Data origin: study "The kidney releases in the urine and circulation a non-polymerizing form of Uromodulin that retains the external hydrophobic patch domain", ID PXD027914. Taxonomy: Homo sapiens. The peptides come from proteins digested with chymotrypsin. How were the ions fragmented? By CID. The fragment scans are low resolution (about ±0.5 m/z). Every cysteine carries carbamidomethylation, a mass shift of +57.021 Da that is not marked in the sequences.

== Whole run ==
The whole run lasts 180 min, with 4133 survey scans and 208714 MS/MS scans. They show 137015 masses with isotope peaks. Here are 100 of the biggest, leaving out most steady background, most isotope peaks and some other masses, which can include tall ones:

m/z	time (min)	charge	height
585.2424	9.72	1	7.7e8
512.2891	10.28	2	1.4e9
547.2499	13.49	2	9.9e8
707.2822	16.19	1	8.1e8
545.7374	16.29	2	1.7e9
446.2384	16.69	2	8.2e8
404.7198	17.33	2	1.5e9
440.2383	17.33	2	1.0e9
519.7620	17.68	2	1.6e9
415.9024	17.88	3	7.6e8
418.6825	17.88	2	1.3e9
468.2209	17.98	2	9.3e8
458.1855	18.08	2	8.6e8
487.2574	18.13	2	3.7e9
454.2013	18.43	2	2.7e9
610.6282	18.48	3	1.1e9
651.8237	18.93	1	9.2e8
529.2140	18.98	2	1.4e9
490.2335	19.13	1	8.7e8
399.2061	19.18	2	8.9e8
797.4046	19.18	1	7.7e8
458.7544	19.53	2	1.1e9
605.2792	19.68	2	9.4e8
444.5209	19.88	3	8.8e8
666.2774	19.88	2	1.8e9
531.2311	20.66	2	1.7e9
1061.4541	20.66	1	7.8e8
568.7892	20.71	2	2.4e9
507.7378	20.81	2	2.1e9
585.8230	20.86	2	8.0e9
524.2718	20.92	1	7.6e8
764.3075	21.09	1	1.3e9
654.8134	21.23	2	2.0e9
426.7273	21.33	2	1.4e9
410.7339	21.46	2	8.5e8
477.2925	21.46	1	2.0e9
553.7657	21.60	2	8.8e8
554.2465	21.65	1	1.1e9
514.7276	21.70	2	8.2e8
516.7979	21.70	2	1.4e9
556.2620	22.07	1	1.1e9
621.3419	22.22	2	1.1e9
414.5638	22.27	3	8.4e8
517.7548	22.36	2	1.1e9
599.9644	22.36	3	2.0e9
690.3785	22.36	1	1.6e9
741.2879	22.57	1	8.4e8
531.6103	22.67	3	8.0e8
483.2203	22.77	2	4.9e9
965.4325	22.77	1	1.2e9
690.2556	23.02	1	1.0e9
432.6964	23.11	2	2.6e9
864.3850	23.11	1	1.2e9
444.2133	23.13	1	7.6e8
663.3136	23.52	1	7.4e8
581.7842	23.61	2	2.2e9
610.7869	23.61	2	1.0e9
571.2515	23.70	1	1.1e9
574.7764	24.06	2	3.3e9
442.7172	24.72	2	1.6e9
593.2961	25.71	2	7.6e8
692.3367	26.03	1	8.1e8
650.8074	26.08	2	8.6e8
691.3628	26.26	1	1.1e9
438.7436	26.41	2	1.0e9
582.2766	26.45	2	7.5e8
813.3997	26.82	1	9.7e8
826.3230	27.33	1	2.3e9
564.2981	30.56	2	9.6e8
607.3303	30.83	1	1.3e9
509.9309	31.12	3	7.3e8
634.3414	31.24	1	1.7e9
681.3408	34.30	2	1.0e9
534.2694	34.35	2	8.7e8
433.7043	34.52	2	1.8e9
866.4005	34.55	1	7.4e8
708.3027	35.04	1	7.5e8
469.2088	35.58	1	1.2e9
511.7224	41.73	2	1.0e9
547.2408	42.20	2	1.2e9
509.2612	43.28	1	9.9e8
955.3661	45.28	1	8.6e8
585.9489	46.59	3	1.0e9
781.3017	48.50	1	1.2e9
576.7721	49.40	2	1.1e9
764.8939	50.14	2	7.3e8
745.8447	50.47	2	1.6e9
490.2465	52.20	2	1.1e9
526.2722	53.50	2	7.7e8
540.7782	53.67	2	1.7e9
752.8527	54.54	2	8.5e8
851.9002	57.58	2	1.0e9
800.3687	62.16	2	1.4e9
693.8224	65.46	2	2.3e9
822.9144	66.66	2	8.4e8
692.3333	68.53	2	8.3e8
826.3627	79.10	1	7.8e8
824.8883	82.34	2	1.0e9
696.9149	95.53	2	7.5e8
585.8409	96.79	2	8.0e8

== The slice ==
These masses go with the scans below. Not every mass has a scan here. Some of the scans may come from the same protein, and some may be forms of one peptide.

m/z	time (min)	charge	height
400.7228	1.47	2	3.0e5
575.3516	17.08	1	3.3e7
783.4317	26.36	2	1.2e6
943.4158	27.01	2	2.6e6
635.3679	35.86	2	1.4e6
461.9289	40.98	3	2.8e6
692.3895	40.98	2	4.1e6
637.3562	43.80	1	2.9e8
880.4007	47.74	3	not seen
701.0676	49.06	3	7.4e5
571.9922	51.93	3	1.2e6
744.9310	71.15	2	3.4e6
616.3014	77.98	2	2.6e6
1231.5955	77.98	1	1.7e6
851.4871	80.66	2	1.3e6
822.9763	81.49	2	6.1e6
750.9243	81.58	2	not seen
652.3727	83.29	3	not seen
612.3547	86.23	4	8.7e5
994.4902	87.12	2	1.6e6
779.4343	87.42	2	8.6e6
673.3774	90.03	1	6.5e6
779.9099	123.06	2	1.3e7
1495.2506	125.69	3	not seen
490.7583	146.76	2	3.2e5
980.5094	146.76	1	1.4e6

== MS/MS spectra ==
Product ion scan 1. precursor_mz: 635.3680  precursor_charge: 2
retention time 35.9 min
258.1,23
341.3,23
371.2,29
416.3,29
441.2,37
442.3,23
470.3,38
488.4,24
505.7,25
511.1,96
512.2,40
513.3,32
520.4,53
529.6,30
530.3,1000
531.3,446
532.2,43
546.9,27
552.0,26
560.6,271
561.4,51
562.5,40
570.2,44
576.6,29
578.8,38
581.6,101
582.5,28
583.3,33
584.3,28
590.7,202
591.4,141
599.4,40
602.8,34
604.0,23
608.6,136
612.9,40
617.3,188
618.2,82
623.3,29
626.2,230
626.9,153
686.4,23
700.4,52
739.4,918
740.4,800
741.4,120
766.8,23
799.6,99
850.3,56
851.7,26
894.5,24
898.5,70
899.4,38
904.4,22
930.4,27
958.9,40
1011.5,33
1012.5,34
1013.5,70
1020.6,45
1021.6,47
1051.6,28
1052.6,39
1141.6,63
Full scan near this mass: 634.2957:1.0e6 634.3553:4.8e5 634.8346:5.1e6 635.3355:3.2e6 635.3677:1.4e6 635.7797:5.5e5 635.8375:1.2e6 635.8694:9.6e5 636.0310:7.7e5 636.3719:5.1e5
Peaks accounted for: 416.3 y3+, 626.2 p-H2O++, 700.4 y6+, 799.6 y7+, 898.5 y8+, 899.4 y8+ isotope, 1013.5 y9+, 1141.6 y10+
Candidate peptides:
- KQDVVNAVRQL | 0.90
Source protein: Collagen alpha-3(VI) chain (COL6A3, P12111)

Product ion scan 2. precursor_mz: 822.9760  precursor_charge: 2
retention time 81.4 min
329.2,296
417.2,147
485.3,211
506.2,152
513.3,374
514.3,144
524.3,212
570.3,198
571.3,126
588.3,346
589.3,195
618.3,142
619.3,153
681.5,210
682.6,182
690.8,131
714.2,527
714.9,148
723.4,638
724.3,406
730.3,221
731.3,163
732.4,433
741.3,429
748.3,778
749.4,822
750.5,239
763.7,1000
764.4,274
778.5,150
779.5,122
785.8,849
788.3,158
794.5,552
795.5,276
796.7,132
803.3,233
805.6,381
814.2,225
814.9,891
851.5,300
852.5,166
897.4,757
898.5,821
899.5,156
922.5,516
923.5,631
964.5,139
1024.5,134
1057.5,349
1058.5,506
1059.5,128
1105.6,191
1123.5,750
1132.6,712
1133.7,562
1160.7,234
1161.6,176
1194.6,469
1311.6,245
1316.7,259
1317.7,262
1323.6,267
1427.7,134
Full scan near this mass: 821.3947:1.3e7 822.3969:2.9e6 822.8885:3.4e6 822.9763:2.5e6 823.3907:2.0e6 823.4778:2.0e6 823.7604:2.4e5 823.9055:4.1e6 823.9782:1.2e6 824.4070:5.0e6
Peaks accounted for: 329.2 y4+ or a3+, 485.3 b4+, 513.3 y6+, 514.3 y6+ isotope, 681.5 b6+, 723.4 y8+, 794.5 b7+, 795.5 b7+ isotope, 814.2 p-H2O++, 851.5 y9+, 852.5 y9+ isotope, 922.5 b8+, 964.5 y10+, 1132.6 b10+, 1133.7 b10+ isotope, 1160.7 y12+, 1161.6 y12+ isotope, 1316.7 b12+, 1317.7 b12+ isotope
Candidate peptides:
- SRLQPVLQPLPSPGVG | 0.99
Source protein: Collagen alpha-3(VI) chain (COL6A3, P12111)

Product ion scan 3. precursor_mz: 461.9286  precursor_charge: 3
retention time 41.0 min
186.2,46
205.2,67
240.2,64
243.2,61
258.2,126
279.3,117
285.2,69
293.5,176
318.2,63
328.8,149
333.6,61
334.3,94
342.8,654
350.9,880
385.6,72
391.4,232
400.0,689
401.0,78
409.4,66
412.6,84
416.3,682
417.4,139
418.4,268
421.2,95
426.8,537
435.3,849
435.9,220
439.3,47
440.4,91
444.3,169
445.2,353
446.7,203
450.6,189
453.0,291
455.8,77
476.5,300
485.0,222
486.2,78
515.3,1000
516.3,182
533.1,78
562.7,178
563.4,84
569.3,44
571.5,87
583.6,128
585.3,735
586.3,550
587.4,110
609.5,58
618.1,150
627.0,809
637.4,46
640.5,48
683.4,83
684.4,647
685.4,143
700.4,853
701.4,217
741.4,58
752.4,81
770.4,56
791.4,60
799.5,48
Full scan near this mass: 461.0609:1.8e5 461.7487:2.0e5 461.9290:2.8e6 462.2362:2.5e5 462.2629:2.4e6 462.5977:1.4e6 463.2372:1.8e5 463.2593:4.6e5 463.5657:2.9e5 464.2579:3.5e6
Compared with scan 1, this peptide measures about 114.04 Da heavier. Recurring here: scan 1's y3+, y6+ and y7+.
Peaks accounted for: 186.2 b3++, 243.2 b2+, 258.2 y4++, 342.8 b6++, 350.9 y6++, 400.0 b7++, 416.3 y3+, 417.4 y3+ isotope, 435.3 b8++, 485.0 b9++, 515.3 y4+, 516.3 y4+ isotope, 569.3 y5-NH3+, 571.5 y10++, 585.3 b5+, 586.3 y5+, 587.4 y5+ isotope, 627.0 b11++, 683.4 y6-NH3+, 684.4 b6+, 685.4 b6+ isotope, 700.4 y6+, 701.4 y6+ isotope, 799.5 y7+
Candidate peptides:
- NKQDVVNAVRQL | 0.99
Source protein: Collagen alpha-3(VI) chain (COL6A3, P12111)

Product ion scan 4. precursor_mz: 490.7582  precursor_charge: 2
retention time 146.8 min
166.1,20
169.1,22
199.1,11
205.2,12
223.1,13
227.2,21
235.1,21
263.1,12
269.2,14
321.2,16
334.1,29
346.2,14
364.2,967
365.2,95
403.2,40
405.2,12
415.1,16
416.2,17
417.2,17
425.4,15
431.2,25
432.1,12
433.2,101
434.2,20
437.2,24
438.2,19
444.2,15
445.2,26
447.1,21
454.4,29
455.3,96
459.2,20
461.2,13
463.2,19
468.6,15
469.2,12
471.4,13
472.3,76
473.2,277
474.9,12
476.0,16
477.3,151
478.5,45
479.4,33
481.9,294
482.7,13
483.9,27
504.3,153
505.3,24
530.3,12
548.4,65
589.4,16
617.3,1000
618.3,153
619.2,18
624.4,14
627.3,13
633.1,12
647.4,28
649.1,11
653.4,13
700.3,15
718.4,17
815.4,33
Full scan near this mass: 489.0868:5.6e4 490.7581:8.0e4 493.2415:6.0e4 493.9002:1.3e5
Peaks accounted for: 235.1 a2+, 334.1 b3+, 364.2 y3+, 365.2 y3+ isotope, 433.2 b4+, 434.2 b4+ isotope, 477.3 y4+, 481.9 p-H2O++, 504.3 b5+, 505.3 b5+ isotope, 548.4 y5+, 617.3 b6+, 618.3 b6+ isotope, 647.4 y6+, 815.4 b8+
Candidate peptides:
- DFAVAIPTF | 0.99
Source protein: Collagen alpha-3(VI) chain (COL6A3, P12111)

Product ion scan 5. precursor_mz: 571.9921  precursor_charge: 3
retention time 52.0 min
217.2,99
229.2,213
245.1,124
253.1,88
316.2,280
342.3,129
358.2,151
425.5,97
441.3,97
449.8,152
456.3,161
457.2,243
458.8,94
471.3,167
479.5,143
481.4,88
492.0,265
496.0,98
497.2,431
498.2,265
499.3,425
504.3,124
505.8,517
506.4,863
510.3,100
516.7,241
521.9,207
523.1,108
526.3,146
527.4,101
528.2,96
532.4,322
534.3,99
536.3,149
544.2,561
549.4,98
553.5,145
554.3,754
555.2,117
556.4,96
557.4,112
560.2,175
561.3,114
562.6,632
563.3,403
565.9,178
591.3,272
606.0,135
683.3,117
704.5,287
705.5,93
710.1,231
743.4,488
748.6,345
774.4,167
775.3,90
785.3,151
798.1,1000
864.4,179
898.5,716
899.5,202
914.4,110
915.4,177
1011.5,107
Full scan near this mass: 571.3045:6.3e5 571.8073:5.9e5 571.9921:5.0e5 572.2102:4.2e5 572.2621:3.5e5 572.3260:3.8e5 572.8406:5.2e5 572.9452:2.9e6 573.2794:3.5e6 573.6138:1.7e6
Peaks accounted for: 358.2 y3-NH3+, 456.3 b8++, 499.3 b13+++, 504.3 y4+, 505.8 b9++, 532.4 b14+++, 562.6 b10++, 591.3 y5+, 606.0 b11++, 704.5 y6+, 705.5 y6+ isotope, 748.6 b13++, 798.1 b14++
Candidate peptides:
- RQLGTVQQVISERVT | 0.99
Source protein: Collagen alpha-3(VI) chain (COL6A3, P12111)

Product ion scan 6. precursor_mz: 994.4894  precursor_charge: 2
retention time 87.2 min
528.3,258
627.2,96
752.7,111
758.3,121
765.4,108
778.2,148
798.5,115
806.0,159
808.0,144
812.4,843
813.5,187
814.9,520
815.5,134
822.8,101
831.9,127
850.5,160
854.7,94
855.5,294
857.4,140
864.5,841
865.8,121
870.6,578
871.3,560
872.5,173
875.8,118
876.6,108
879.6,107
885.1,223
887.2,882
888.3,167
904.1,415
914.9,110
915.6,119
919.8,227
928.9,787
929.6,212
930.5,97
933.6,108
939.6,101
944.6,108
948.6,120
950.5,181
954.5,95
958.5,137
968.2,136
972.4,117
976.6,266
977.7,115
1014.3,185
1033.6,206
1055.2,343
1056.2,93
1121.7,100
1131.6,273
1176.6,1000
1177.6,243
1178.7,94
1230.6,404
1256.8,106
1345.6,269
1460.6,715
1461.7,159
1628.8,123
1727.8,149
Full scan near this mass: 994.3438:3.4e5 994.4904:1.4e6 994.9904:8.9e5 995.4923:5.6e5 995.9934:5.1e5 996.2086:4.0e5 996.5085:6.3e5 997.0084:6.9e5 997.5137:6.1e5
Peaks accounted for: 528.3 y5+, 758.3 y7+, 814.9 b16++, 831.9 y16++, 857.4 y8+, 864.5 b17++, 928.9 b18++, 1131.6 b11+, 1230.6 b12+, 1345.6 b13+, 1460.6 b14+, 1461.7 b14+ isotope, 1628.8 b16+, 1727.8 b17+
Candidate peptides:
- VLISSGKSDDEVDDPAVEL | 0.99
Source protein: Collagen alpha-3(VI) chain (COL6A3, P12111)

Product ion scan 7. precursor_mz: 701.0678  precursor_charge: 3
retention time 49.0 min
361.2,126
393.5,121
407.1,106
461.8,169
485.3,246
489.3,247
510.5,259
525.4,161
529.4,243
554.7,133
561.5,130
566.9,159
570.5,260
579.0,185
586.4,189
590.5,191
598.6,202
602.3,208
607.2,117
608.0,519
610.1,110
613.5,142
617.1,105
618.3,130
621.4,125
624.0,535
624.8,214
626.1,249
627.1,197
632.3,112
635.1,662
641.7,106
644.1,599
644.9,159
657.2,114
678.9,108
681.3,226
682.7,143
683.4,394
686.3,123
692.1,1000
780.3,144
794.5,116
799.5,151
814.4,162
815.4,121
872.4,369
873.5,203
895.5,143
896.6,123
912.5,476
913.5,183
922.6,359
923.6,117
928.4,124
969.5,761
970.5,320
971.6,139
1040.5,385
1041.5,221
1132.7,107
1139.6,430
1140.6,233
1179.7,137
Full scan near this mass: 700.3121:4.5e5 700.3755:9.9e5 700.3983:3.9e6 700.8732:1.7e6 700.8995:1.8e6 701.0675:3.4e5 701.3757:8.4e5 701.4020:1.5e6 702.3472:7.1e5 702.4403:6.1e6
Compared with scan 2, the neutral mass is about 456.24 Da heavier. Recurring here: that scan's b7+, b8+ and b10+. Shifted by that mass: that scan's y6+ to 969.5 (y10+ here), y8+ to 1179.7 (y12+ here).
Peaks accounted for: 461.8 b8++, 485.3 b4+ or y10++, 510.5 b9++, 566.9 b10++, 590.5 y12++, 794.5 b7+, 872.4 y9+, 873.5 y9+ isotope, 922.6 b8+, 923.6 b8+ isotope, 969.5 y10+, 970.5 y10+ isotope, 1132.7 b10+, 1179.7 y12+
Candidate peptides:
- SRLQPVLQPLPSPGVGGKRD | 0.99
Source protein: Collagen alpha-3(VI) chain (COL6A3, P12111)

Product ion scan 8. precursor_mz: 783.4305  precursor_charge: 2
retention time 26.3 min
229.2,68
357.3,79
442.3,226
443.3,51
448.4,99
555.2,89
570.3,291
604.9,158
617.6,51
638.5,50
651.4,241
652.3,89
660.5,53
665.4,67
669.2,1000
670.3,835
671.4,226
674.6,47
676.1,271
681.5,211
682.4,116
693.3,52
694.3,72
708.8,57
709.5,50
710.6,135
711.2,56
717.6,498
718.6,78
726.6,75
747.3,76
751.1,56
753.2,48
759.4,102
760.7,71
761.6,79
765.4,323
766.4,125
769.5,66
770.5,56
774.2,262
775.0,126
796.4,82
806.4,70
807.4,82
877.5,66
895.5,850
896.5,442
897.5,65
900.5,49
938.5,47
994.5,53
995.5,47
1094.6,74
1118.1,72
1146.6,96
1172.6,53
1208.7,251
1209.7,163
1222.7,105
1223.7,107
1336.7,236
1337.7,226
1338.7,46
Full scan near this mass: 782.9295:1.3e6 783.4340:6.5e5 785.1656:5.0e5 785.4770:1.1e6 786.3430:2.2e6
Peaks accounted for: 229.2 y2+, 774.2 p-H2O++, 1094.6 y10+, 1209.7 y11+ or b11+, 1337.7 b12+
Candidate peptides:
- VQEDPTGQLQLKPL | 0.90
Source protein: Xin actin-binding repeat-containing protein 1 (XIRP1, Q702N8)

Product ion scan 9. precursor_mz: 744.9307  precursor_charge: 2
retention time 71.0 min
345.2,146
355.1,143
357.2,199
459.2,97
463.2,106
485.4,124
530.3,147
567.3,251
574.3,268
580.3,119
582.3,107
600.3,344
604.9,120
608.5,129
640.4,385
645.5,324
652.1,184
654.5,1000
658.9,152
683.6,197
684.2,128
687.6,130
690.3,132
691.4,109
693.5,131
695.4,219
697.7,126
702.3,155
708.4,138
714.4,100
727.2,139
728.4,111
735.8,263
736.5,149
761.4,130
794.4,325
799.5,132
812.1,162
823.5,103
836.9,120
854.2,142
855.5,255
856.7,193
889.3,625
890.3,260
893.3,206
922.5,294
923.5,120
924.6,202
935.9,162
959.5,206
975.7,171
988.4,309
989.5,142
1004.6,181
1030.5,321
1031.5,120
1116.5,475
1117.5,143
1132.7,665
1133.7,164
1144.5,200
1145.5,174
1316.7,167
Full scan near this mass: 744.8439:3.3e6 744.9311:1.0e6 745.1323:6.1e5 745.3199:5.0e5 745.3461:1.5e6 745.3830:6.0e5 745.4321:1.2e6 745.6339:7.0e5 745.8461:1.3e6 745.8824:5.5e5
Relative to scan 2, the neutral mass is about 156.09 Da lighter. Recurring here: that scan's b4+, b7+, b8+ and b12+. Moved by the same mass: scan 2's y8+ to 567.3 (y6+ here), y9+ to 695.4 (y7+ here), y12+ to 1004.6 (y10+ here).
Peaks accounted for: 357.2 y4+ or b3+, 485.4 b4+, 567.3 y6+, 582.3 b5+, 695.4 y7+, 735.8 p-H2O++, 794.4 b7+, 922.5 b8+, 923.5 b8+ isotope, 1004.6 y10+, 1132.7 y11+, 1133.7 y11+ isotope, 1316.7 b12+
Candidate peptides:
- SRLQPVLQPLPSPG | 0.99
Source protein: Collagen alpha-3(VI) chain (COL6A3, P12111)

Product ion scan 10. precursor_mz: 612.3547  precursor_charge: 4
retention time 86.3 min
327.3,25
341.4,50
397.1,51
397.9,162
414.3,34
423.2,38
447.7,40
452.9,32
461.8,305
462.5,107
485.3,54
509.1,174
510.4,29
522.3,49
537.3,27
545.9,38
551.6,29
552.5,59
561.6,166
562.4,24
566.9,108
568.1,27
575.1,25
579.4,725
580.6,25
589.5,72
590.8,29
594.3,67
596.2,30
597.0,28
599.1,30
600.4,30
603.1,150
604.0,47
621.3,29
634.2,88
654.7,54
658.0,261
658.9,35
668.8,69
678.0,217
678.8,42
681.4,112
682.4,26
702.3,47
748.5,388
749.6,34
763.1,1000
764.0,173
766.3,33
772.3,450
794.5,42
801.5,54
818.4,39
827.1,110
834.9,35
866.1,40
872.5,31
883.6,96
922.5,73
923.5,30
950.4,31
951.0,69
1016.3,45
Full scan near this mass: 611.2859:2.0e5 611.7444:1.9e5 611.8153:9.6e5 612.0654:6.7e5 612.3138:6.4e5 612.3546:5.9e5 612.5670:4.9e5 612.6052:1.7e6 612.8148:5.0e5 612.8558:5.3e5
Relative to scan 7, the neutral mass is about 345.21 Da heavier. Shared peaks include scan 7's b7+, b8+, b8++ and b10++. Shifted by that mass, divided by the ion's charge: scan 7's y12++ to 763.1 (y15++ here).
Peaks accounted for: 397.9 b7++, 461.8 b8++, 485.3 b4+, 509.1 y15+++, 566.9 b10++, 658.0 y13++, 681.4 b6+, 682.4 b6+ isotope, 763.1 y15++, 794.5 b7+, 827.1 y16++, 883.6 y17++, 922.5 b8+, 923.5 b8+ isotope
Candidate peptides:
- SRLQPVLQPLPSPGVGGKRDVVF | 0.90
Source protein: Collagen alpha-3(VI) chain (COL6A3, P12111)

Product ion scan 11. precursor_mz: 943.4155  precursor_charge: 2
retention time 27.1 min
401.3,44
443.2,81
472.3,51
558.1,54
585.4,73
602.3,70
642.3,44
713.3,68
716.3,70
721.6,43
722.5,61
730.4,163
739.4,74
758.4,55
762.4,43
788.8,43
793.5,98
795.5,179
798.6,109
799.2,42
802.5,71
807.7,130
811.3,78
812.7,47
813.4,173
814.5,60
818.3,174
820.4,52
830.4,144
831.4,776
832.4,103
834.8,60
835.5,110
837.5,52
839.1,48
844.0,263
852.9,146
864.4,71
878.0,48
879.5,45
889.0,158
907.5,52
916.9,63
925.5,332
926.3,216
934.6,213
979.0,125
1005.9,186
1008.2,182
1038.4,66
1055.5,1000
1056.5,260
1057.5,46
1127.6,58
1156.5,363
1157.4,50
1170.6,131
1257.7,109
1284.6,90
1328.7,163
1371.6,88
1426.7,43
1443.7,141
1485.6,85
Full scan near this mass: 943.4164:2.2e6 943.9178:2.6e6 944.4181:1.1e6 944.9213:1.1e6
Peaks accounted for: 401.3 b4+, 443.2 y3+, 558.1 y4+, 585.4 b6-NH3+, 602.3 b6+, 713.3 b7-NH3+, 716.3 y6+, 730.4 b7+, 807.7 y14++, 813.4 b8-H2O+, 830.4 y7+, 831.4 b8+, 832.4 b8+ isotope, 852.9 b16++, 864.4 y15++, 934.6 p-H2O++, 1055.5 y9+, 1156.5 y10+, 1157.4 y10+ isotope, 1170.6 b11+, 1257.7 b12+, 1284.6 y11+, 1328.7 b13+, 1371.6 y12+, 1426.7 b14-NH3+, 1443.7 b14+, 1485.6 y13+
Candidate peptides:
- TGIENSKTPQNSADCTY | 0.99

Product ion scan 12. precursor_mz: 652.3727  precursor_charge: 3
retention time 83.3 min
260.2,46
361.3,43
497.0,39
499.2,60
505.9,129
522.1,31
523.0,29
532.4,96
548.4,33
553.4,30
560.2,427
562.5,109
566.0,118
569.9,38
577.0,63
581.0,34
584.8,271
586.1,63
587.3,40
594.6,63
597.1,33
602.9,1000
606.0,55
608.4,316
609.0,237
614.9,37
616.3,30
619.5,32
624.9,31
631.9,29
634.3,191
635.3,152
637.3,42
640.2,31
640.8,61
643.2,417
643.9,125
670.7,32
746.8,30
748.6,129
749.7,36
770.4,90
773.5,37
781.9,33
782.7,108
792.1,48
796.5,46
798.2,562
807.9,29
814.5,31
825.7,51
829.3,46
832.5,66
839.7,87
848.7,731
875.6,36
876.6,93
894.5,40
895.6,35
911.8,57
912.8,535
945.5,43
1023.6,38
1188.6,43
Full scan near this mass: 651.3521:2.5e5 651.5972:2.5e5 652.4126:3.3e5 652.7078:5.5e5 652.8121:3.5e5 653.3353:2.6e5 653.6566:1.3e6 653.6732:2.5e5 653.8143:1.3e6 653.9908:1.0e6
Relative to scan 5, the neutral mass is about 241.14 Da heavier. Shared peaks include that scan's b9++, b10++, b11++, b13++, b14++ and b14+++. Moved by the same mass: that scan's y5+ to 832.5 (y7+ here), y6+ to 945.5 (y8+ here).
Peaks accounted for: 260.2 y2+, 361.3 y3+, 505.9 b9++, 532.4 b14+++, 562.5 b10++, 566.0 b15+++, 606.0 b11++, 609.0 b16+++, 616.3 y5+, 637.3 b6-H2O+, 748.6 b13++, 770.4 y14-H2O++, 798.2 b14++, 814.5 y7-H2O+, 832.5 y7+, 839.7 b15-H2O++, 848.7 b15++, 912.8 b16++, 945.5 y8+
Candidate peptides:
- RQLGTVQQVISERVTQL | 0.98
Source protein: Collagen alpha-3(VI) chain (COL6A3, P12111)

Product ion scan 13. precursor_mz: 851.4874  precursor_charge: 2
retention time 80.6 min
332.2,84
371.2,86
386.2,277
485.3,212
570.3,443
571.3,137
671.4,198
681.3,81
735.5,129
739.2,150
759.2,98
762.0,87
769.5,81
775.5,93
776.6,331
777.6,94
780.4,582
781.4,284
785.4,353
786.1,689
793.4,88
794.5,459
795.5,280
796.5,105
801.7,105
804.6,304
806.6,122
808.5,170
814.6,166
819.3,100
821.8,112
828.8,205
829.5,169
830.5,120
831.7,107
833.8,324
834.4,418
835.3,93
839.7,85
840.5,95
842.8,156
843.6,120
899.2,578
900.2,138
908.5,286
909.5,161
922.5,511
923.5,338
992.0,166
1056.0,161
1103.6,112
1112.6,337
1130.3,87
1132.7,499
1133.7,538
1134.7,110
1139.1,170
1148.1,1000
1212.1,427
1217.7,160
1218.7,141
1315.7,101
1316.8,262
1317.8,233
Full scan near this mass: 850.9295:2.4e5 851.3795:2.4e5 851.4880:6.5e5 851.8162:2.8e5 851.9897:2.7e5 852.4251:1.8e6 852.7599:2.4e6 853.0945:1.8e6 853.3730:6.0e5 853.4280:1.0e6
Compared with scan 2, the neutral mass is about 57.02 Da heavier. Recurring here: that scan's b4+, b6+, b7+, b8+, b10+ and b12+. Shifted by that mass: that scan's y6+ to 570.3 (y7+ here), y8+ to 780.4 (y9+ here), y9+ to 908.5 (y10+ here), y12+ to 1217.7 (y13+ here).
Peaks accounted for: 386.2 y5+, 485.3 b4+, 570.3 y7+, 571.3 y7+ isotope, 681.3 b6+, 776.6 b7-H2O+ or b15-H2O++, 780.4 y9+, 781.4 y9+ isotope, 785.4 b15++, 794.5 b7+, 795.5 b7+ isotope, 908.5 y10+, 909.5 y10+ isotope, 922.5 b8+, 923.5 b8+ isotope, 1103.6 y12-NH3+, 1132.7 b10+, 1217.7 y13+, 1218.7 y13+ isotope, 1316.8 b12+, 1317.8 b12+ isotope
Candidate peptides:
- SRLQPVLQPLPSPGVGG | 0.99
Source protein: Collagen alpha-3(VI) chain (COL6A3, P12111)

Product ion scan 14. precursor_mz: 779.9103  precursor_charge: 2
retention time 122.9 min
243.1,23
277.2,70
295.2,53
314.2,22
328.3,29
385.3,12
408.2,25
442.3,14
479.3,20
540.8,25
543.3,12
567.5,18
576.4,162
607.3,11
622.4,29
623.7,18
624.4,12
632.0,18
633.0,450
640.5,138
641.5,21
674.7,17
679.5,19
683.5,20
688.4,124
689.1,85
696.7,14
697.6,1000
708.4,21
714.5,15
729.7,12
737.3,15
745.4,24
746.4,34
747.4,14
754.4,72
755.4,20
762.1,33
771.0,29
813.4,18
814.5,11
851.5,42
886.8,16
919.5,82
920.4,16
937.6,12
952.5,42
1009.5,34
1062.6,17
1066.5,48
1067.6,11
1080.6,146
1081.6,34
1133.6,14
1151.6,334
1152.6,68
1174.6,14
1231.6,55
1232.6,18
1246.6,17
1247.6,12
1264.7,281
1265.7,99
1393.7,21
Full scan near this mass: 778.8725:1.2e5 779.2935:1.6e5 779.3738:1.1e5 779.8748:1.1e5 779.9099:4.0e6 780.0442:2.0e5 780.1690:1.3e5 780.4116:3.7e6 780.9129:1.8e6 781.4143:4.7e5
Peaks accounted for: 277.2 y2-H2O+, 295.2 y2+, 328.3 b3+, 408.2 y3+, 479.3 y4+, 607.3 y6+, 622.4 b7-H2O+, 640.5 b7+, 641.5 b7+ isotope, 708.4 y7+, 771.0 p-H2O++, 851.5 b9+, 919.5 y9+, 920.4 y9+ isotope, 952.5 b10+, 1009.5 b11+, 1080.6 b12+, 1081.6 b12+ isotope, 1151.6 b13+, 1152.6 b13+ isotope, 1231.6 y13+, 1232.6 y13+ isotope, 1264.7 b14+, 1265.7 b14+ isotope, 1393.7 b15+
Candidate peptides:
- TLLGGPTPNTGAALEF | 0.99
Source protein: Collagen alpha-3(VI) chain (COL6A3, P12111)

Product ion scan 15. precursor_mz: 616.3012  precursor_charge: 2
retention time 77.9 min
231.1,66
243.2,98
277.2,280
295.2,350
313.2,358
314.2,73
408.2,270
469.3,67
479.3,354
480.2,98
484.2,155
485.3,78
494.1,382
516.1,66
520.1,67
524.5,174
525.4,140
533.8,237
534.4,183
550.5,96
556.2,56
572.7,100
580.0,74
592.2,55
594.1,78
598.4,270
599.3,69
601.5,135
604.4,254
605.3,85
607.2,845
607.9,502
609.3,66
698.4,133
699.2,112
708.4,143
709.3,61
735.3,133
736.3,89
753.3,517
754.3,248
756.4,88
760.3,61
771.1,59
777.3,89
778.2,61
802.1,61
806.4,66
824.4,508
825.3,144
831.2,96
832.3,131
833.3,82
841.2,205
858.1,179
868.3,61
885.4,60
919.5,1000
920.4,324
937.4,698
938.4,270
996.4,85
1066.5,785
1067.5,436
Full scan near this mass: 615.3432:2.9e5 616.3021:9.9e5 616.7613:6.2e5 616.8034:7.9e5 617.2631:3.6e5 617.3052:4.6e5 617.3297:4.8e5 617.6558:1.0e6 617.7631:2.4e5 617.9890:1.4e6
Against scan 14, the neutral mass is about 327.22 Da lighter. Recurring here: scan 14's y2+, y3+, y4+, y7+ and y9+. Shifted by that mass: scan 14's b7+ to 313.2 (b4+ here), b12+ to 753.3 (b9+ here), b13+ to 824.4 (b10+ here), b14+ to 937.4 (b11+ here), b15+ to 1066.5 (b12+ here).
Peaks accounted for: 277.2 y2-H2O+, 295.2 y2+, 313.2 b4+, 408.2 y3+, 479.3 y4+, 480.2 y4+ isotope, 708.4 y7+, 709.3 y7+ isotope, 735.3 b9-H2O+, 753.3 b9+, 754.3 b9+ isotope, 806.4 b10-H2O+, 824.4 b10+, 825.3 b10+ isotope, 919.5 y9+, 920.4 y9+ isotope, 937.4 b11+, 938.4 b11+ isotope, 1066.5 b12+, 1067.5 b12+ isotope
Candidate peptides:
- GGPTPNTGAALEF | 0.99
Source protein: Collagen alpha-3(VI) chain (COL6A3, P12111)

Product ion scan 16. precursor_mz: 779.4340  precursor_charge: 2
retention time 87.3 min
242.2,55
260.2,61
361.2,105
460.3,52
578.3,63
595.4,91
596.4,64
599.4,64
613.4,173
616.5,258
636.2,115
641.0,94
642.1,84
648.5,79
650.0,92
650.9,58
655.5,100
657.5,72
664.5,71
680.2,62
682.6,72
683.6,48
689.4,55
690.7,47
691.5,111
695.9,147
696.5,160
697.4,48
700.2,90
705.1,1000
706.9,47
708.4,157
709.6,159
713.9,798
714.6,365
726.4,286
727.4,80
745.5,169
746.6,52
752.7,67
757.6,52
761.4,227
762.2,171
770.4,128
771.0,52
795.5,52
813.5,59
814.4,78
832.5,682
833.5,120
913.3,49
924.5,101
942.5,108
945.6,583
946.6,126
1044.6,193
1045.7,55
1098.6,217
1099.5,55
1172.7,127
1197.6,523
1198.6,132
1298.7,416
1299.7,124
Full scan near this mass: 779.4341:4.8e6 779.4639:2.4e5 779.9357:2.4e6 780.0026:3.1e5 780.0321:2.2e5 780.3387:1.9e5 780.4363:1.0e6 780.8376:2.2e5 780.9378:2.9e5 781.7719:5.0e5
Relative to scan 12, the neutral mass is about 397.24 Da lighter. The peaks in common include that scan's y2+, y3+, y5+, y7+ and y8+. Shifted by that mass, divided by the ion's charge: scan 12's b15++ to 650.0 (b12++ here), b16++ to 713.9 (b13++ here).
Peaks accounted for: 242.2 y2-H2O+, 260.2 y2+, 361.2 y3+, 460.3 y4+, 595.4 b6-H2O+, 613.4 b6+, 616.5 y5+, 650.0 b12++, 691.5 y12-H2O++, 708.4 b7-H2O+, 713.9 b13++, 726.4 b7+, 745.5 y6+, 746.6 y6+ isotope, 770.4 p-H2O++, 795.5 b8-H2O+, 813.5 b8+, 814.4 y7-H2O+, 832.5 y7+, 833.5 y7+ isotope, 924.5 b9-H2O+, 942.5 b9+, 945.6 y8+, 946.6 y8+ isotope, 1044.6 y9+, 1045.7 y9+ isotope, 1098.6 b10+, 1099.5 b10+ isotope, 1172.7 y10+, 1197.6 b11+, 1198.6 b11+ isotope, 1298.7 b12+, 1299.7 b12+ isotope
Candidate peptides:
- GTVQQVISERVTQL | 0.99
Source protein: Collagen alpha-3(VI) chain (COL6A3, P12111)

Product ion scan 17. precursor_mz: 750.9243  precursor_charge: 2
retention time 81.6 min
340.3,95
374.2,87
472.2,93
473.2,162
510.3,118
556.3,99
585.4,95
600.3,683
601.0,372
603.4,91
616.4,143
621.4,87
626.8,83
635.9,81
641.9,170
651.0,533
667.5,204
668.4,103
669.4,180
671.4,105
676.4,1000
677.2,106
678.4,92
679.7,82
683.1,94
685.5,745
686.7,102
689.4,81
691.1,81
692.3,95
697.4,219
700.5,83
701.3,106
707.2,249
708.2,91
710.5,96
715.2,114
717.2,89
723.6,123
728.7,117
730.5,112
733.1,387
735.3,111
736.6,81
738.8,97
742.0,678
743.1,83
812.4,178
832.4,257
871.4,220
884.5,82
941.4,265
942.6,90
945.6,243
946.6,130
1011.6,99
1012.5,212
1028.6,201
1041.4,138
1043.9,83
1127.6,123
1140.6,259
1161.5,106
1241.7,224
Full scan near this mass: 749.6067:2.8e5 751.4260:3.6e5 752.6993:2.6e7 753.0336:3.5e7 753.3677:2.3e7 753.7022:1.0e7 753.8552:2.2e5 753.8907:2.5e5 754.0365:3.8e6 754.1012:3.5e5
Compared with scan 16, the neutral mass is about 57.02 Da lighter. The peaks in common include scan 16's y5+, y7+ and y8+. Shifted by that mass, divided by the ion's charge: that scan's b6+ to 556.3 (b5+ here), b7+ to 669.4 (b6+ here), b11+ to 1140.6 (b10+ here), b12+ to 1241.7 (b11+ here), b13++ to 685.5 (b12++ here).
Peaks accounted for: 473.2 y8++, 556.3 b5+, 616.4 y5+, 651.0 y11++, 669.4 b6+, 685.5 b12++, 700.5 y12++, 742.0 p-H2O++, 832.4 y7+, 945.6 y8+, 946.6 y8+ isotope, 1140.6 b10+, 1241.7 b11+
Candidate peptides:
- TVQQVISERVTQL | 0.99
Source protein: Collagen alpha-3(VI) chain (COL6A3, P12111)

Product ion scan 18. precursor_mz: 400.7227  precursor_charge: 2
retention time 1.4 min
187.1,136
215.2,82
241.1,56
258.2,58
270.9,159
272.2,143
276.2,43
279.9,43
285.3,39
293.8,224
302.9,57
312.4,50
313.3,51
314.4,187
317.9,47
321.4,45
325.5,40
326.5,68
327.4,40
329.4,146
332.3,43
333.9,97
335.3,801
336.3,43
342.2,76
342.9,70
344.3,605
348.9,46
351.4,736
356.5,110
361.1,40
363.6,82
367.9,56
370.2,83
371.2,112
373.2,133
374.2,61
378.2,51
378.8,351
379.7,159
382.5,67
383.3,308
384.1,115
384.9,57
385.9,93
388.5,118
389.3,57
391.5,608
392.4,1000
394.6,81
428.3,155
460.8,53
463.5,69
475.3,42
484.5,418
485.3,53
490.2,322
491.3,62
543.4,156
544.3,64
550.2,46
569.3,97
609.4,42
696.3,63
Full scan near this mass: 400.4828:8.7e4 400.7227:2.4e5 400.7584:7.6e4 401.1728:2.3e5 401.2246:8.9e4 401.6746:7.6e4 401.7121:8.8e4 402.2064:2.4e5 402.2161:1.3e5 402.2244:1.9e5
Peaks accounted for: 215.2 y2+, 241.1 b2-NH3+, 258.2 b2+, 272.2 y5++, 293.8 b5++, 371.2 y3+, 373.2 b3+, 391.5 p-H2O++, 428.3 y4+, 543.4 y5+, 544.3 y5+ isotope, 569.3 b5-NH3+
Candidate peptides:
- TRDGRPV | 0.80

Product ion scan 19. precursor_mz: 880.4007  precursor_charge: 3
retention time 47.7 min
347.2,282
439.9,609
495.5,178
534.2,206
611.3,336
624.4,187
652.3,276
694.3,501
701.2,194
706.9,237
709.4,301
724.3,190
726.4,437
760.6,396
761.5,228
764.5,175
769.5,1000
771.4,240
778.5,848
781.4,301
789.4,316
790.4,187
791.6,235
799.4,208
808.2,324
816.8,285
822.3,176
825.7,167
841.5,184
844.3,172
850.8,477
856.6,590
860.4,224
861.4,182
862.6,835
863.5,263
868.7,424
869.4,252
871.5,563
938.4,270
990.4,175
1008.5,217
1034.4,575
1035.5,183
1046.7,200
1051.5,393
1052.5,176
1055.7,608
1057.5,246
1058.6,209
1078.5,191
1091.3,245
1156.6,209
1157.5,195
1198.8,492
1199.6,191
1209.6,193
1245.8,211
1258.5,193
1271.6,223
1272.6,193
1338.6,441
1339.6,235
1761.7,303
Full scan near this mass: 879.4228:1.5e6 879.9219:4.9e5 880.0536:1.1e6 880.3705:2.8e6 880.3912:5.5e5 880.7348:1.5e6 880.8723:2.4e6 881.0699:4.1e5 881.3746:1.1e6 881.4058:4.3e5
Peaks accounted for: -
Candidate peptides: no confident match

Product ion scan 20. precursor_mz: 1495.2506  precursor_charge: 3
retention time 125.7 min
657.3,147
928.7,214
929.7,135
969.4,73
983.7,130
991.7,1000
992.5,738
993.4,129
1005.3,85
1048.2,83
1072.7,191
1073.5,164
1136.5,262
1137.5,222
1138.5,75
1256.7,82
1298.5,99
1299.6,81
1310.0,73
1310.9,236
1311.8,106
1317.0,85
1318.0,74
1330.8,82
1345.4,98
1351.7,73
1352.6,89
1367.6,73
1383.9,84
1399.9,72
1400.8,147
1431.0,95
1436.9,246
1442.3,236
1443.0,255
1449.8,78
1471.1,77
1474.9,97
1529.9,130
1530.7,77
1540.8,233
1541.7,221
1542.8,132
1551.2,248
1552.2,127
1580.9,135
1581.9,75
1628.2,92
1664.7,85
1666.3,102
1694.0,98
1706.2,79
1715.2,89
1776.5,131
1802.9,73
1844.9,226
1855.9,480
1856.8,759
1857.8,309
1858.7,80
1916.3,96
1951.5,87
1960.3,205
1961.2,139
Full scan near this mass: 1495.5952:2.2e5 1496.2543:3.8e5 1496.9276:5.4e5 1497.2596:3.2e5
Peaks accounted for: -
Candidate peptides: no reliable match

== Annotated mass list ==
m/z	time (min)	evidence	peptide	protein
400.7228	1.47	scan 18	TRDGRPV (uncertain)	-
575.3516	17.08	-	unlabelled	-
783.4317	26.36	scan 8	VQEDPTGQLQLKPL	XIRP1
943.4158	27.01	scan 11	TGIENSKTPQNSADCTY	-
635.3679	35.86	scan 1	KQDVVNAVRQL	COL6A3
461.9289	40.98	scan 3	NKQDVVNAVRQL	COL6A3
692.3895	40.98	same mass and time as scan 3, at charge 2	NKQDVVNAVRQL	COL6A3
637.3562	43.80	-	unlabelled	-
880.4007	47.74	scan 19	unlabelled	-
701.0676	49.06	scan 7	SRLQPVLQPLPSPGVGGKRD	COL6A3
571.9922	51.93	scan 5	RQLGTVQQVISERVT	COL6A3
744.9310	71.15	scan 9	SRLQPVLQPLPSPG	COL6A3
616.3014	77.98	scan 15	GGPTPNTGAALEF	COL6A3
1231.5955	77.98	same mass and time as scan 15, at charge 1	GGPTPNTGAALEF	COL6A3
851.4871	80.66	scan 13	SRLQPVLQPLPSPGVGG	COL6A3
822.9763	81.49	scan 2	SRLQPVLQPLPSPGVG	COL6A3
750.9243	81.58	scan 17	TVQQVISERVTQL	COL6A3
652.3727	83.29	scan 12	RQLGTVQQVISERVTQL	COL6A3
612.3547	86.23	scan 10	SRLQPVLQPLPSPGVGGKRDVVF	COL6A3
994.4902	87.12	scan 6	VLISSGKSDDEVDDPAVEL	COL6A3
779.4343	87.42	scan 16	GTVQQVISERVTQL	COL6A3
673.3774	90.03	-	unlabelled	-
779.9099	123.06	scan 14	TLLGGPTPNTGAALEF	COL6A3
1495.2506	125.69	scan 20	unlabelled	-
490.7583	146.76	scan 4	DFAVAIPTF	COL6A3
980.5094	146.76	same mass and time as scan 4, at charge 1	DFAVAIPTF	COL6A3

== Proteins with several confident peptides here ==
- Scans 1, 2, 3, 4, 5, 6, 7, 9, 10, 12, 13, 14, 15, 16 and 17: 15 peptides of Collagen alpha-3(VI) chain (COL6A3, P12111). These scans cover residues 1087-1114, 1183-1208, 1214-1236 and 1341-1359 of its 3177 residues.